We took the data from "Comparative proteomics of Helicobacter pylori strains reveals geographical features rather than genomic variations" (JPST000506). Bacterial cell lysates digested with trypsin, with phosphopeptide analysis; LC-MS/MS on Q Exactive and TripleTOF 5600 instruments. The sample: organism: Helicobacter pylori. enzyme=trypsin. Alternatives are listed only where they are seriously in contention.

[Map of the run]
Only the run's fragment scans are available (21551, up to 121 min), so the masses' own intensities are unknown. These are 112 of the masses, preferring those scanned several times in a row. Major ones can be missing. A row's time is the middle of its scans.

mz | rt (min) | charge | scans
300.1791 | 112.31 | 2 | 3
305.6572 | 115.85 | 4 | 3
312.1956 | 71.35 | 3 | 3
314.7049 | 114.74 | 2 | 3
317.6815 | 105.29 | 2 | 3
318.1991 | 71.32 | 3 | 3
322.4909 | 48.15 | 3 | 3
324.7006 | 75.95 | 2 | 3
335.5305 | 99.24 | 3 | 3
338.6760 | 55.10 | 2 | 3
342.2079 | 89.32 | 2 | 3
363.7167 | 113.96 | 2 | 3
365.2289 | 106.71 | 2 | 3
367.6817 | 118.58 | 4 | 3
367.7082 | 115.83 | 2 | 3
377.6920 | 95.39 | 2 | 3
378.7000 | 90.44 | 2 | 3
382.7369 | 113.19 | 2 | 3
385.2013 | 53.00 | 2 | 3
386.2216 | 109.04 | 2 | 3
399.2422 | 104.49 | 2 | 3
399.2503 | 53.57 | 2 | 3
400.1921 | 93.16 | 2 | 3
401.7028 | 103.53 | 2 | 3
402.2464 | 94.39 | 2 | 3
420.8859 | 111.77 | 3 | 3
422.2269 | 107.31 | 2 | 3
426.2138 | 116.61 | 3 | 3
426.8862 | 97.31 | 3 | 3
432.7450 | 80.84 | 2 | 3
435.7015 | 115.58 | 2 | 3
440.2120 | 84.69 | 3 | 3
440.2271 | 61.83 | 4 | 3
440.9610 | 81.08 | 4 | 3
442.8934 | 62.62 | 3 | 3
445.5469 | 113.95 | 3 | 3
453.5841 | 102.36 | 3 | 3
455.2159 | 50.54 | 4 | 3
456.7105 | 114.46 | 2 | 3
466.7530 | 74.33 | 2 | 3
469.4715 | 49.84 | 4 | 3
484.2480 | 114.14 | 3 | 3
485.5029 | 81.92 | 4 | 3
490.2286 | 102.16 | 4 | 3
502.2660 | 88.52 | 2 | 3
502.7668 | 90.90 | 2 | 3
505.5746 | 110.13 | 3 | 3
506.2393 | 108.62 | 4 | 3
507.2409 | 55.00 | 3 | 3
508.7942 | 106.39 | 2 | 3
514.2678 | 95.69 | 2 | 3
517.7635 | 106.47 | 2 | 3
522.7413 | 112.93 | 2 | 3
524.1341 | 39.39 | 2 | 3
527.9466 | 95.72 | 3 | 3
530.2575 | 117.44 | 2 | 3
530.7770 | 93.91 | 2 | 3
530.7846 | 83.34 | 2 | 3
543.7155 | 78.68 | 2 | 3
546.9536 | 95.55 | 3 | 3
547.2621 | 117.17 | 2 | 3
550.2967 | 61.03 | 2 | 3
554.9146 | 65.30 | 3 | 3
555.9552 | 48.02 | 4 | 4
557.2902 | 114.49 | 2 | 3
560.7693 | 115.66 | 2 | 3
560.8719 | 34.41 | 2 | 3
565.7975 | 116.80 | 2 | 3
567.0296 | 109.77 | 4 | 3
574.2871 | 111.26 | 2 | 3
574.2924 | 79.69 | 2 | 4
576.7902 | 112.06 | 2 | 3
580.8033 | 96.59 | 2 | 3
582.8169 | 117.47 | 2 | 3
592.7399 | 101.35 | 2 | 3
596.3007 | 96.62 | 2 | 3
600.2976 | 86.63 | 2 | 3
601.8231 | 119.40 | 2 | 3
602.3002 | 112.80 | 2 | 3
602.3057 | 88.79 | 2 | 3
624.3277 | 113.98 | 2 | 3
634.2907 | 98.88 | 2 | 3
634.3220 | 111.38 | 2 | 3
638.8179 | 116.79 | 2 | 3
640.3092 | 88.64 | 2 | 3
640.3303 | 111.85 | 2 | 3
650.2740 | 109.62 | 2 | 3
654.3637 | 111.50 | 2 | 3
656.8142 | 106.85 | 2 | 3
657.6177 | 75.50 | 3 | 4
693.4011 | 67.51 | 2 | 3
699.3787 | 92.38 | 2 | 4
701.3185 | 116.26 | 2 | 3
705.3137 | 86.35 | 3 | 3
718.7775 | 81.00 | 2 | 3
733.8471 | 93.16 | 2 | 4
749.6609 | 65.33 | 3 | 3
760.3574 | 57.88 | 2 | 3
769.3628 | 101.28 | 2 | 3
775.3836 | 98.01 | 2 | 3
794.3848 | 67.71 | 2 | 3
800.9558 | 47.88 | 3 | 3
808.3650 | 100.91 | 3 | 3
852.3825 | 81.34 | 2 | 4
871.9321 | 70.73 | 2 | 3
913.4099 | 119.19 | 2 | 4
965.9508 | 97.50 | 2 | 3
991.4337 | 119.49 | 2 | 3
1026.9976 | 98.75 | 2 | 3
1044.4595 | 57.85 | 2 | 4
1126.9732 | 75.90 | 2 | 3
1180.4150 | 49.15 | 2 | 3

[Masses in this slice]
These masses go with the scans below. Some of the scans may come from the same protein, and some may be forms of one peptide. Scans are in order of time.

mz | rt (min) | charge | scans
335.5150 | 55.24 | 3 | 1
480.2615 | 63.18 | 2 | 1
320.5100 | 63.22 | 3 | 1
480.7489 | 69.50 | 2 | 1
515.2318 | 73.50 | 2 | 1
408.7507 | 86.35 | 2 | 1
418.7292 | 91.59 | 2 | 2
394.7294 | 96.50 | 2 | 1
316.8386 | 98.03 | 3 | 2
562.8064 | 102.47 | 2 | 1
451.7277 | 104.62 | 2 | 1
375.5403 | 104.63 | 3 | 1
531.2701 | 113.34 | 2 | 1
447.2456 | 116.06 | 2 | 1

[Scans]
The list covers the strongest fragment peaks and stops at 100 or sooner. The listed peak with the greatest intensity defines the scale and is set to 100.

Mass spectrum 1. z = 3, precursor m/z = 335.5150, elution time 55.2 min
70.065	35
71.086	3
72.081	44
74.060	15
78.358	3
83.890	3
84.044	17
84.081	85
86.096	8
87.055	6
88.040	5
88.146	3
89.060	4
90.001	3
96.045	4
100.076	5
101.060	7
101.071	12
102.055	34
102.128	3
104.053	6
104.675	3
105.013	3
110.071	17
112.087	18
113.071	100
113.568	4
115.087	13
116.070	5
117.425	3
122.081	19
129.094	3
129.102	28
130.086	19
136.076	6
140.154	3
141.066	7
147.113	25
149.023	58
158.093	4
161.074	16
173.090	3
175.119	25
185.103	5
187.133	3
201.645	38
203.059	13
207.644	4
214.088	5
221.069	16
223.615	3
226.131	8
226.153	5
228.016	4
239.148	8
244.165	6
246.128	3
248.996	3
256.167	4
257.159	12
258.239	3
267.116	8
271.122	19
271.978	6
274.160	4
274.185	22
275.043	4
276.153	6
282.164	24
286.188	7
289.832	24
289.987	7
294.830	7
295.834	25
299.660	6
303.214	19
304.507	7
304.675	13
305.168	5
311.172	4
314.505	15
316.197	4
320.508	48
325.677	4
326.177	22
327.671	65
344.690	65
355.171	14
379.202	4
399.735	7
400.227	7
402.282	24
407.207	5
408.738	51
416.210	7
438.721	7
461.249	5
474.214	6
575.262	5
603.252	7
Candidate sequences:
1) (+57.02)-MREEVRK [0.50]
2) M(+57.02)REEVRK [0.20]
3) MRE(+57.02)EVRK [0.15]
Protein: DUF1104 domain-containing protein (HPATCC43504_00918, A0AAD1DAZ3)
Fragment annotation (first sequence): imm(V) = 72.081 | y1 2+ = 74.060 | imm(E-H2O) = 84.044 | imm(K-NH3) = 84.081 | imm(E) = 102.055 | imm(M) = 104.053 | imm(R-NH3) = 112.087 | y1-H2O = 129.102 | y1-NH3 = 130.086 | y1 = 147.113 | a1 = 161.074 | b2 2+ = 173.090 | y3 2+ = 201.645 | y4-H2O 2+ = 257.159 | y2-NH3 = 286.188 | y2 = 303.214 | y6-H2O 2+ = 399.735 | y6-NH3 2+ = 400.227 | y3 = 402.282 | y6 2+ = 408.738 | b3 = 474.214 | a4 = 575.262 | b4 = 603.252

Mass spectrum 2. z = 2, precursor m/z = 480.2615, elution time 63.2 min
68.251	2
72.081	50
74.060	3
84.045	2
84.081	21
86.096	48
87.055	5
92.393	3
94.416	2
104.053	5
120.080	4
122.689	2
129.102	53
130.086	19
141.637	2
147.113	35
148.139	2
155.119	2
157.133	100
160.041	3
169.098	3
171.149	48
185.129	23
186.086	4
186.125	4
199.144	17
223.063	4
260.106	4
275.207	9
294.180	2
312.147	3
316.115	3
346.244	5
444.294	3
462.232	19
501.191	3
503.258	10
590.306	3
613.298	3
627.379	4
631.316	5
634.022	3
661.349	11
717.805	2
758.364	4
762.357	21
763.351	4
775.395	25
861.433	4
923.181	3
Candidate sequences:
1) ALNAEDAKK [0.99]
Protein: DUF1104 domain-containing protein (HPATCC43504_00918, A0AAD1DAZ3)
Fragment annotation: imm(E-H2O) = 84.045 | imm(K-NH3) = 84.081 | imm(L/I) = 86.096 | imm(N) = 87.055 | y1-H2O = 129.102 | y1-NH3 = 130.086 | y1 = 147.113 | a2 = 157.133 | b2 = 185.129 | internal NA = 186.086 | y2 = 275.207 | internal AED = 316.115 | y3 = 346.244 | y5 = 590.306 | y6 = 661.349 | y7-NH3 = 758.364 | y7 = 775.395

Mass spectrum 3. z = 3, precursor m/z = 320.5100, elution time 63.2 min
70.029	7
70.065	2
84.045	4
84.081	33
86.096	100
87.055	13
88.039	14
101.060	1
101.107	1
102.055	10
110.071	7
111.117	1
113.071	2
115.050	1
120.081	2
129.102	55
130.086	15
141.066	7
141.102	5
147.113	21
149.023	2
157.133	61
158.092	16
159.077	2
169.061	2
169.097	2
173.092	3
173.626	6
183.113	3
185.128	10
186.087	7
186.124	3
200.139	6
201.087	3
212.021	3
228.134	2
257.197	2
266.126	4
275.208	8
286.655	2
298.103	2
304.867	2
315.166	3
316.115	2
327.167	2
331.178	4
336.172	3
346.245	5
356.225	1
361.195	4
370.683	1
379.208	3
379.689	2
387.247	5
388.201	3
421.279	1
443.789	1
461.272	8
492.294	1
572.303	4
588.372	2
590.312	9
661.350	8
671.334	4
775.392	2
Same neutral mass as scan 2, at another charge and at about the same time. Shared peaks include scan 2's b2, y1, y2, y3, y5, y6 and y7.
Candidate sequences:
1) ALNAEDAKK [0.99]
Protein: DUF1104 domain-containing protein (HPATCC43504_00918, A0AAD1DAZ3)
Fragment annotation: imm(E-H2O) = 84.045 | imm(K-NH3) = 84.081 | imm(L/I) = 86.096 | imm(N) = 87.055 | imm(D) = 88.039 | imm(K) = 101.107 | imm(E) = 102.055 | y1-H2O = 129.102 | y1-NH3 = 130.086 | y1 = 147.113 | a2 = 157.133 | internal NA-CO = 158.092 | internal AE-CO = 173.092 | y3 2+ = 173.626 | b2 = 185.128 | internal NA = 186.087 | internal AK = 200.139 | internal AE = 201.087 | internal LN = 228.134 | y2-H2O = 257.197 | y2 = 275.208 | y5-H2O 2+ = 286.655 | internal AED-H2O = 298.103 | internal DAK = 315.166 | internal AED = 316.115 | y6 2+ = 331.178 | y3 = 346.245 | y7-NH3 2+ = 379.689 | y7 2+ = 388.201 | y4 = 461.272 | y5-H2O = 572.303 | y5 = 590.312 | y6 = 661.350 | y7 = 775.392

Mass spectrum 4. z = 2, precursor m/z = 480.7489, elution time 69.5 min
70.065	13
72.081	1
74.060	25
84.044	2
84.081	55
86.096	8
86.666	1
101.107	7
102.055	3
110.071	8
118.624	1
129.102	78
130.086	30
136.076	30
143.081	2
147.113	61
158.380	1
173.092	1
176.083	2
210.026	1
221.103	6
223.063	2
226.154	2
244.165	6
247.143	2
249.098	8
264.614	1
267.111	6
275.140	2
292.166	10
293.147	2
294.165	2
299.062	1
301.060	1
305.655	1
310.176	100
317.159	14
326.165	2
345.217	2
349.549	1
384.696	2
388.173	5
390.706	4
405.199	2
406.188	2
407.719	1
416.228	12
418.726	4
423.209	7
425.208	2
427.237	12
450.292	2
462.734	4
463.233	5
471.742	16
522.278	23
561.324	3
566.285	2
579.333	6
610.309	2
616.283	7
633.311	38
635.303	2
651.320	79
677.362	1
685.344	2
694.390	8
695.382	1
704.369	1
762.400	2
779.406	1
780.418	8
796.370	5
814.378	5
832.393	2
Candidate sequences:
1) EHRIDYK [0.99]
Protein: Threonine--tRNA ligase (thrS, P56071)
Fragment annotation: imm(E-H2O) = 84.044 | imm(K-NH3) = 84.081 | imm(L/I) = 86.096 | imm(K) = 101.107 | a1 = 102.055 | imm(H) = 110.071 | y1-H2O = 129.102 | y1-NH3 = 130.086 | imm(Y) = 136.076 | y1 = 147.113 | b2-H2O = 249.098 | b2 = 267.111 | y2-H2O = 292.166 | y2-NH3 = 293.147 | internal HR = 294.165 | y2 = 310.176 | b5-H2O 2+ = 317.159 | b5 2+ = 326.165 | b3-H2O = 405.199 | b3-NH3 = 406.188 | y6-NH3 2+ = 407.719 | y6 2+ = 416.228 | b3 = 423.209 | y3 = 425.208 | precursor-H2O 2+ = 471.742 | internal HRID = 522.278 | b5-H2O = 633.311 | b5 = 651.320 | y5-NH3 = 677.362 | y5 = 694.390 | b6-H2O = 796.370 | b6 = 814.378

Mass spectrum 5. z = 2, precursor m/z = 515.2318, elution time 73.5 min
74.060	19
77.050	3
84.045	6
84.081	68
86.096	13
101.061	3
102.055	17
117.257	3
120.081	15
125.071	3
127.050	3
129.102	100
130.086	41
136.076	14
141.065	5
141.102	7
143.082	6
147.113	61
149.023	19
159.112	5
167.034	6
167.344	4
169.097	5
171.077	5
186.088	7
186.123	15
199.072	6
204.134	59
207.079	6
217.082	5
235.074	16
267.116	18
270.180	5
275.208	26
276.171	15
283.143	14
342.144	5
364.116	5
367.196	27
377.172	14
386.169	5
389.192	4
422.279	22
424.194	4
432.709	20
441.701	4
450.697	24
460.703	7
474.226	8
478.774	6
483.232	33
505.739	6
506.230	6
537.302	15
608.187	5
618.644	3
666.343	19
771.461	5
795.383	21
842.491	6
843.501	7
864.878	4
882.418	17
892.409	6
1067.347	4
Candidate sequences:
1) M(+15.99)SEEDFKK [0.99]
Protein: DUF1104 domain-containing protein (HPATCC43504_00918, A0AAD1DAZ3)
Fragment annotation: imm(E-H2O) = 84.045 | imm(K-NH3) = 84.081 | imm(E) = 102.055 | imm(F) = 120.081 | y1-H2O = 129.102 | y1-NH3 = 130.086 | y1 = 147.113 | b2-CH4SO = 171.077 | a2 = 207.079 | b2 = 235.074 | y2 = 275.208 | b3 = 364.116 | y6-H2O 2+ = 389.192 | y3 = 422.279 | y7-H2O 2+ = 432.709 | precursor-CH4SO 2+ = 483.232 | precursor-H2O 2+ = 506.230 | y4 = 537.302 | b5 = 608.187 | y5 = 666.343 | y6 = 795.383 | y7 = 882.418

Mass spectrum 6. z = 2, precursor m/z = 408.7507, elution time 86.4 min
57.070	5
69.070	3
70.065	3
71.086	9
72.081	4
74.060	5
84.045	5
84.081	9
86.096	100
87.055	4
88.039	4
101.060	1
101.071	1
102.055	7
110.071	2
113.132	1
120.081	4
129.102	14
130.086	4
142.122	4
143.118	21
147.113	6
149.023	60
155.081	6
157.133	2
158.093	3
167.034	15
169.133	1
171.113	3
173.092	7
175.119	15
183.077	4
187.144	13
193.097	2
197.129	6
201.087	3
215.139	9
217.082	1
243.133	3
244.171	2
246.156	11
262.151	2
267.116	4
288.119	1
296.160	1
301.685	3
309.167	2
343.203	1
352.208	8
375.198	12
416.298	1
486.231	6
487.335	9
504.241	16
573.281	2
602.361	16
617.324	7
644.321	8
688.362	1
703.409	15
Candidate sequences:
1) ITDALKR [0.45]
2) LTDALKR [0.30]
Protein: Threonine--tRNA ligase (thrS, P56071), if the peptide is right
Fragment annotation (first sequence): imm(T) = 74.060 | imm(K-NH3) = 84.081 | imm(L/I) = 86.096 | imm(D) = 88.039 | y1-NH3 = 158.093 | y1 = 175.119 | a2 = 187.144 | b2-H2O = 197.129 | b2 = 215.139 | internal TD = 217.082 | y4 2+ = 244.171 | internal TDA = 288.119 | y5 2+ = 301.685 | y6-H2O 2+ = 343.203 | y6 2+ = 352.208 | y3 = 416.298 | y4 = 487.335 | y5 = 602.361 | y6 = 703.409

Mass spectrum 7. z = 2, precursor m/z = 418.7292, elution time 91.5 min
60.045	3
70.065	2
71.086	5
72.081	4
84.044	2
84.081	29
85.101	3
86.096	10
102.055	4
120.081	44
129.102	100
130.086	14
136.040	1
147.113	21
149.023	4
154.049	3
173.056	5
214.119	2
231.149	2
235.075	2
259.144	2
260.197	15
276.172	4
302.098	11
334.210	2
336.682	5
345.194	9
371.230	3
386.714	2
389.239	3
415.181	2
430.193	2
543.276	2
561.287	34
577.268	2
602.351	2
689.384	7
Candidate sequences:
1) FKGDELK [0.99]
Protein: Threonine--tRNA ligase (thrS, P56071)
Fragment annotation: imm(E-H2O) = 84.044 | imm(K-NH3) = 84.081 | imm(L/I) = 86.096 | imm(E) = 102.055 | imm(F) = 120.081 | y1-H2O = 129.102 | y1-NH3 = 130.086 | y1 = 147.113 | internal GD = 173.056 | b2-NH3 = 259.144 | y2 = 260.197 | b2 = 276.172 | internal GDE = 302.098 | y6-NH3 2+ = 336.682 | y6 2+ = 345.194 | y3-H2O = 371.230 | y3 = 389.239 | internal GDEL = 415.181 | internal KGDE = 430.193 | y5-H2O = 543.276 | y5 = 561.287 | b5 = 577.268 | y6 = 689.384

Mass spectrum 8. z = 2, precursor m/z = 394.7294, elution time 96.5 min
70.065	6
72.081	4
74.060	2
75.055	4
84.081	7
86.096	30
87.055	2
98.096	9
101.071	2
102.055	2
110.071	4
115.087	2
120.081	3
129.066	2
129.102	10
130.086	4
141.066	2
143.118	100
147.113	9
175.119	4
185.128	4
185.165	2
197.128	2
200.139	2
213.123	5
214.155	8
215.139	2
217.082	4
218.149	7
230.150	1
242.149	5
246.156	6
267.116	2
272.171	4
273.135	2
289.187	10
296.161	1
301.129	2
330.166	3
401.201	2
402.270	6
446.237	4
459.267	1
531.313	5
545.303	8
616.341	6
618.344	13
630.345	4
Candidate sequences:
1) (+57.02)-LSEIAAK [0.90]
Protein: Citrate synthase (gltA, P56062)
Fragment annotation: imm(K-NH3) = 84.081 | imm(L/I) = 86.096 | imm(E) = 102.055 | y1-H2O = 129.102 | y1-NH3 = 130.086 | a1 = 143.118 | y1 = 147.113 | internal IA = 185.128 | y2-H2O = 200.139 | internal SE = 217.082 | y2 = 218.149 | a2 = 230.150 | y3 = 289.187 | internal SEI = 330.166 | internal SEIA = 401.201 | y4 = 402.270 | y5 = 531.313 | y6 = 618.344

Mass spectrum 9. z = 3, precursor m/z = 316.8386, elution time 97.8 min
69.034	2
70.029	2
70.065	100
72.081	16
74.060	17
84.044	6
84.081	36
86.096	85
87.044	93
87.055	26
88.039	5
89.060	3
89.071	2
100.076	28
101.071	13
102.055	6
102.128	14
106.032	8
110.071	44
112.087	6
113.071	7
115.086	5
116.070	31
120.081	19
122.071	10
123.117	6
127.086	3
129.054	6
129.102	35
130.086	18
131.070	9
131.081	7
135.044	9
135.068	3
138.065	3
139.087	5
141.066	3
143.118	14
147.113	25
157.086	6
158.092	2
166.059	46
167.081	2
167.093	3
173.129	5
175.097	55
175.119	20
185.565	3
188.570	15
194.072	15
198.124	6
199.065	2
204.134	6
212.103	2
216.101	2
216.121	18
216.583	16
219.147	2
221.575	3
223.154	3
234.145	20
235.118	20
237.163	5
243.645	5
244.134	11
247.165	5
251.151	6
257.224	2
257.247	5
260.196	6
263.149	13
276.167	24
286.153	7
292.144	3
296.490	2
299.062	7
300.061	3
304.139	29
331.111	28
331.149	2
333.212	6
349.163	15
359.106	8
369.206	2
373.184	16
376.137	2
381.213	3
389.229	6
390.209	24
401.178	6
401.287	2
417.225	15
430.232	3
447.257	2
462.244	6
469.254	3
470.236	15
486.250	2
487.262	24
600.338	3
Candidate sequences:
1) (+57.02)-GPHLPNTR [0.65]
Protein: Threonine--tRNA ligase (thrS, P56071), if the peptide is right
Fragment annotation: imm(P) = 70.065 | imm(T) = 74.060 | imm(L/I) = 86.096 | a1 = 87.055 | imm(H) = 110.071 | imm(R-NH3) = 112.087 | y1-NH3 = 158.092 | y1 = 175.119 | b2 = 212.103 | y4 2+ = 244.134 | y2 = 276.167 | b3-H2O = 331.149 | b3 = 349.163 | y6 2+ = 369.206 | y3-NH3 = 373.184 | y3 = 390.209 | b4 = 462.244 | y4-H2O = 469.254 | y4-NH3 = 470.236 | y4 = 487.262 | y5 = 600.338

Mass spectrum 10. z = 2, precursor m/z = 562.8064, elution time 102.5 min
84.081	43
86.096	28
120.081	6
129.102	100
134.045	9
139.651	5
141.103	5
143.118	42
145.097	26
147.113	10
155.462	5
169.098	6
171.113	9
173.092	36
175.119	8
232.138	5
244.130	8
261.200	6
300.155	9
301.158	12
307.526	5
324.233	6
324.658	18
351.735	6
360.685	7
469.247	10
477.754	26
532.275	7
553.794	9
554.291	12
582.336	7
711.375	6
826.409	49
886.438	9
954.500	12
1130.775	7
Candidate sequences:
1) GLKDELH(+57.02)QK [0.70]
Protein: Citrate synthase (gltA, P56062), if the peptide is right
Fragment annotation: imm(K-NH3) = 84.081 | imm(L/I) = 86.096 | y1-H2O = 129.102 | a2 = 143.118 | y1 = 147.113 | b2 = 171.113 | y3 = 469.247 | y7 2+ = 477.754 | precursor-NH3 2+ = 554.291 | y4 = 582.336 | y5 = 711.375 | y6 = 826.409 | y7 = 954.500

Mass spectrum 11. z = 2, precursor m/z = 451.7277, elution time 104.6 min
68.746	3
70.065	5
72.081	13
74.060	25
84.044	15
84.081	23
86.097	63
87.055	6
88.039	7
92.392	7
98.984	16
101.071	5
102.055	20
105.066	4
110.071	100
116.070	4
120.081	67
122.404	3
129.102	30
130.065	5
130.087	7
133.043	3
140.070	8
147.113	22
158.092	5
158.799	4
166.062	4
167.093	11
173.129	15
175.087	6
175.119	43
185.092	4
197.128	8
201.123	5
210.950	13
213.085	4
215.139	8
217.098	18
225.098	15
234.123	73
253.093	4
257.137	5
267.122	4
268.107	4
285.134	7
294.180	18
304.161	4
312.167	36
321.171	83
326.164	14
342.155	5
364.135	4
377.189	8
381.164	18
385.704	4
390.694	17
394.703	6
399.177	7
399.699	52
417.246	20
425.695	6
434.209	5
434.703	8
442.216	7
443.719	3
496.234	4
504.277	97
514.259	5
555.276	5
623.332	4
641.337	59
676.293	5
Candidate sequences:
1) NFHSLER [0.95]
Protein: 3-dehydroquinate synthase (aroB, Q9ZMF2)
Fragment annotation: imm(E-H2O) = 84.044 | imm(L/I) = 86.097 | a1 = 87.055 | imm(E) = 102.055 | imm(H) = 110.071 | imm(F) = 120.081 | y1-NH3 = 158.092 | internal SL-CO = 173.129 | y1 = 175.119 | internal SL = 201.123 | internal HS = 225.098 | a2 = 234.123 | internal FH = 285.134 | y2 = 304.161 | y5-H2O 2+ = 312.167 | y5 2+ = 321.171 | b3-H2O = 381.164 | y6-H2O 2+ = 385.704 | y6 2+ = 394.703 | b3 = 399.177 | y3 = 417.246 | y4 = 504.277 | y5-H2O = 623.332 | y5 = 641.337

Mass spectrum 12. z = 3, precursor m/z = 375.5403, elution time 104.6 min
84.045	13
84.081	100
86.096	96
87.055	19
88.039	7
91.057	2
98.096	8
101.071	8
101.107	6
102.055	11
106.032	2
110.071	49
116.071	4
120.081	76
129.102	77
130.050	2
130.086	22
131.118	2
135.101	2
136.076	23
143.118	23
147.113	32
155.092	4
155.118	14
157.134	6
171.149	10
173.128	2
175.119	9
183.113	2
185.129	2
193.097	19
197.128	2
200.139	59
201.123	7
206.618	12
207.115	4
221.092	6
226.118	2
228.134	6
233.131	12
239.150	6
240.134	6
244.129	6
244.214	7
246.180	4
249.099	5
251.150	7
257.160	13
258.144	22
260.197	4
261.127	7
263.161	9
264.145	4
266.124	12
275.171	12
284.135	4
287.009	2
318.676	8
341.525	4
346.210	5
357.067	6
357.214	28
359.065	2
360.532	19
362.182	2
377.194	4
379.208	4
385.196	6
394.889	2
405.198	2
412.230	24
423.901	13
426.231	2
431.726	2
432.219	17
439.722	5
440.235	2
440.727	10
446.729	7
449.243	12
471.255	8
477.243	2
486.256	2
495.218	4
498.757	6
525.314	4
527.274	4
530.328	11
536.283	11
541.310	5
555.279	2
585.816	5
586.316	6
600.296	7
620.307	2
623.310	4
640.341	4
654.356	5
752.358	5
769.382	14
Candidate sequences:
1) (+57.02)-GLKDELHQK [0.70]
Protein: Citrate synthase (gltA, P56062), if the peptide is right
Fragment annotation: imm(E-H2O) = 84.045 | imm(K-NH3) = 84.081 | imm(L/I) = 86.096 | a1 = 87.055 | imm(D) = 88.039 | imm(Q) = 101.071 | imm(K) = 101.107 | imm(E) = 102.055 | imm(H) = 110.071 | y1-H2O = 129.102 | y1-NH3 = 130.086 | y1 = 147.113 | a2 = 200.139 | y3 2+ = 206.618 | b2 = 228.134 | y2-H2O = 257.160 | y2-NH3 = 258.144 | y4 2+ = 263.161 | y2 = 275.171 | y5-H2O 2+ = 318.676 | internal LKD = 357.214 | internal LHQ = 379.208 | y6 2+ = 385.196 | y3 = 412.230 | y7-H2O 2+ = 440.235 | y7-NH3 2+ = 440.727 | y7 2+ = 449.243 | b4 = 471.255 | internal LKDE = 486.256 | internal DELH = 495.218 | y4 = 525.314 | b5 = 600.296 | y5 = 654.356 | y6-NH3 = 752.358 | y6 = 769.382

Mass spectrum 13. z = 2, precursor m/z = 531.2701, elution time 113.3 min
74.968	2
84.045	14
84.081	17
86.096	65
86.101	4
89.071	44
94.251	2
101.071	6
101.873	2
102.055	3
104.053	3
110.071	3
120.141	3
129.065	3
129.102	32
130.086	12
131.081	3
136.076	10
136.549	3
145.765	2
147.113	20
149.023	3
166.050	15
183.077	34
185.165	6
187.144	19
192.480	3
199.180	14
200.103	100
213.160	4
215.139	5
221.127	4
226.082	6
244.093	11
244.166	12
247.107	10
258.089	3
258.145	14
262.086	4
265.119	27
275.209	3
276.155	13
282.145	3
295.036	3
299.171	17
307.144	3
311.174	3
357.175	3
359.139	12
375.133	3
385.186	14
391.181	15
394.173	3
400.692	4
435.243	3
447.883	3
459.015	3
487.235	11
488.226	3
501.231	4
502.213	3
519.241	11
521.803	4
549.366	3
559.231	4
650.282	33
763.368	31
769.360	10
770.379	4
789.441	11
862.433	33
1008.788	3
Candidate sequences:
1) AQVIMQDEK [0.99]
Protein: a variant or close relative of 3-dehydroquinate synthase (aroB, Q9ZMF2)
Fragment annotation: imm(E-H2O) = 84.045 | imm(K-NH3) = 84.081 | imm(L/I) = 86.096 | imm(Q) = 101.071 | imm(E) = 102.055 | imm(M) = 104.053 | y1-H2O = 129.102 | y1-NH3 = 130.086 | y1 = 147.113 | b2-NH3 = 183.077 | internal VI-CO = 185.165 | b2 = 200.103 | internal VI = 213.160 | internal QD = 244.093 | y2-H2O = 258.145 | y2 = 276.155 | b3-NH3 = 282.145 | b3 = 299.171 | internal MQD = 375.133 | y3 = 391.181 | y8-NH3 2+ = 487.235 | y4-H2O = 501.231 | y4-NH3 = 502.213 | y4 = 519.241 | y5 = 650.282 | y6 = 763.368 | b7-NH3 = 769.360 | y7 = 862.433

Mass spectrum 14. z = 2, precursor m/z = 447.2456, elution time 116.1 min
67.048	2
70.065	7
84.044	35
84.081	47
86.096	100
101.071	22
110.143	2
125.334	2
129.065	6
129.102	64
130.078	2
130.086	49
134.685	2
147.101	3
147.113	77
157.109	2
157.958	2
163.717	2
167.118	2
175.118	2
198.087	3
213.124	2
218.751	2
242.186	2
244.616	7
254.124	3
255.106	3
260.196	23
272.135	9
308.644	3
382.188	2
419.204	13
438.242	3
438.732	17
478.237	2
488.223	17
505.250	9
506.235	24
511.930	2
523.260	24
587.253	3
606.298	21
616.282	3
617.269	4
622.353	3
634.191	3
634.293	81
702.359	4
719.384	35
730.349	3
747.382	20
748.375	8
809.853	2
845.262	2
Candidate sequences:
1) RDFSQLK [0.98]
Protein: DUF1104 domain-containing protein (HPATCC43504_00918, A0AAD1DAZ3)
Fragment annotation: imm(Q-NH3) = 84.044 | imm(K-NH3) = 84.081 | imm(L/I) = 86.096 | imm(Q) = 101.071 | y1-H2O = 129.102 | y1-NH3 = 130.086 | y1 = 147.113 | y2-H2O = 242.186 | b4-H2O 2+ = 244.616 | b2-H2O = 254.124 | b2-NH3 = 255.106 | y2 = 260.196 | b2 = 272.135 | b5-H2O 2+ = 308.644 | b3 = 419.204 | precursor-H2O 2+ = 438.242 | precursor-NH3 2+ = 438.732 | a4 = 478.237 | b4-H2O = 488.223 | b4 = 506.235 | a5 = 606.298 | b5-H2O = 616.282 | b5-NH3 = 617.269 | y5 = 622.353 | b5 = 634.293 | a6 = 719.384 | b6-NH3 = 730.349 | b6 = 747.382

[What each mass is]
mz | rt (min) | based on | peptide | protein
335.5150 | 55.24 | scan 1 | (+57.02)-MREEVRK (site uncertain) | DUF1104 domain-containing protein (A0AAD1DAZ3)
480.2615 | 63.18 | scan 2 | ALNAEDAKK | DUF1104 domain-containing protein (A0AAD1DAZ3)
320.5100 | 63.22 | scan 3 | ALNAEDAKK | DUF1104 domain-containing protein (A0AAD1DAZ3)
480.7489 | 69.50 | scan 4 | EHRIDYK | thrS
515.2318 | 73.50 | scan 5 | M(+15.99)SEEDFKK | DUF1104 domain-containing protein (A0AAD1DAZ3)
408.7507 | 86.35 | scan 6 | ITDALKR (only a guess) | thrS, if the peptide is right
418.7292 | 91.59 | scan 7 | FKGDELK | thrS
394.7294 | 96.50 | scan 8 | (+57.02)-LSEIAAK | gltA
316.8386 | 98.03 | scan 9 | (+57.02)-GPHLPNTR (uncertain) | thrS, if the peptide is right
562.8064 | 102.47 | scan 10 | GLKDELH(+57.02)QK (uncertain) | gltA, if the peptide is right
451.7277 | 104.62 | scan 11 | NFHSLER | aroB
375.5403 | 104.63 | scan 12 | (+57.02)-GLKDELHQK (uncertain) | gltA, if the peptide is right
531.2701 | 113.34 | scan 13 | AQVIMQDEK | a variant or close relative of aroB
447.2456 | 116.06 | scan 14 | RDFSQLK | DUF1104 domain-containing protein (A0AAD1DAZ3)

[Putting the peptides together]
- Scans 1, 2, 3, 5 and 14: 4 peptides of DUF1104 domain-containing protein (HPATCC43504_00918, A0AAD1DAZ3). These scans cover residues 21-27, 56-64 and 80-94 of its 140 residues.
- Scans 4 and 7: 2 peptides of Threonine--tRNA ligase (thrS, P56071). These scans cover residues 127-133 and 422-428 of its 612 residues. Scans 6 and 9 may belong here too.
- Scans 11 and 13: 2 peptides of 3-dehydroquinate synthase (aroB, Q9ZMF2) or of its close relatives.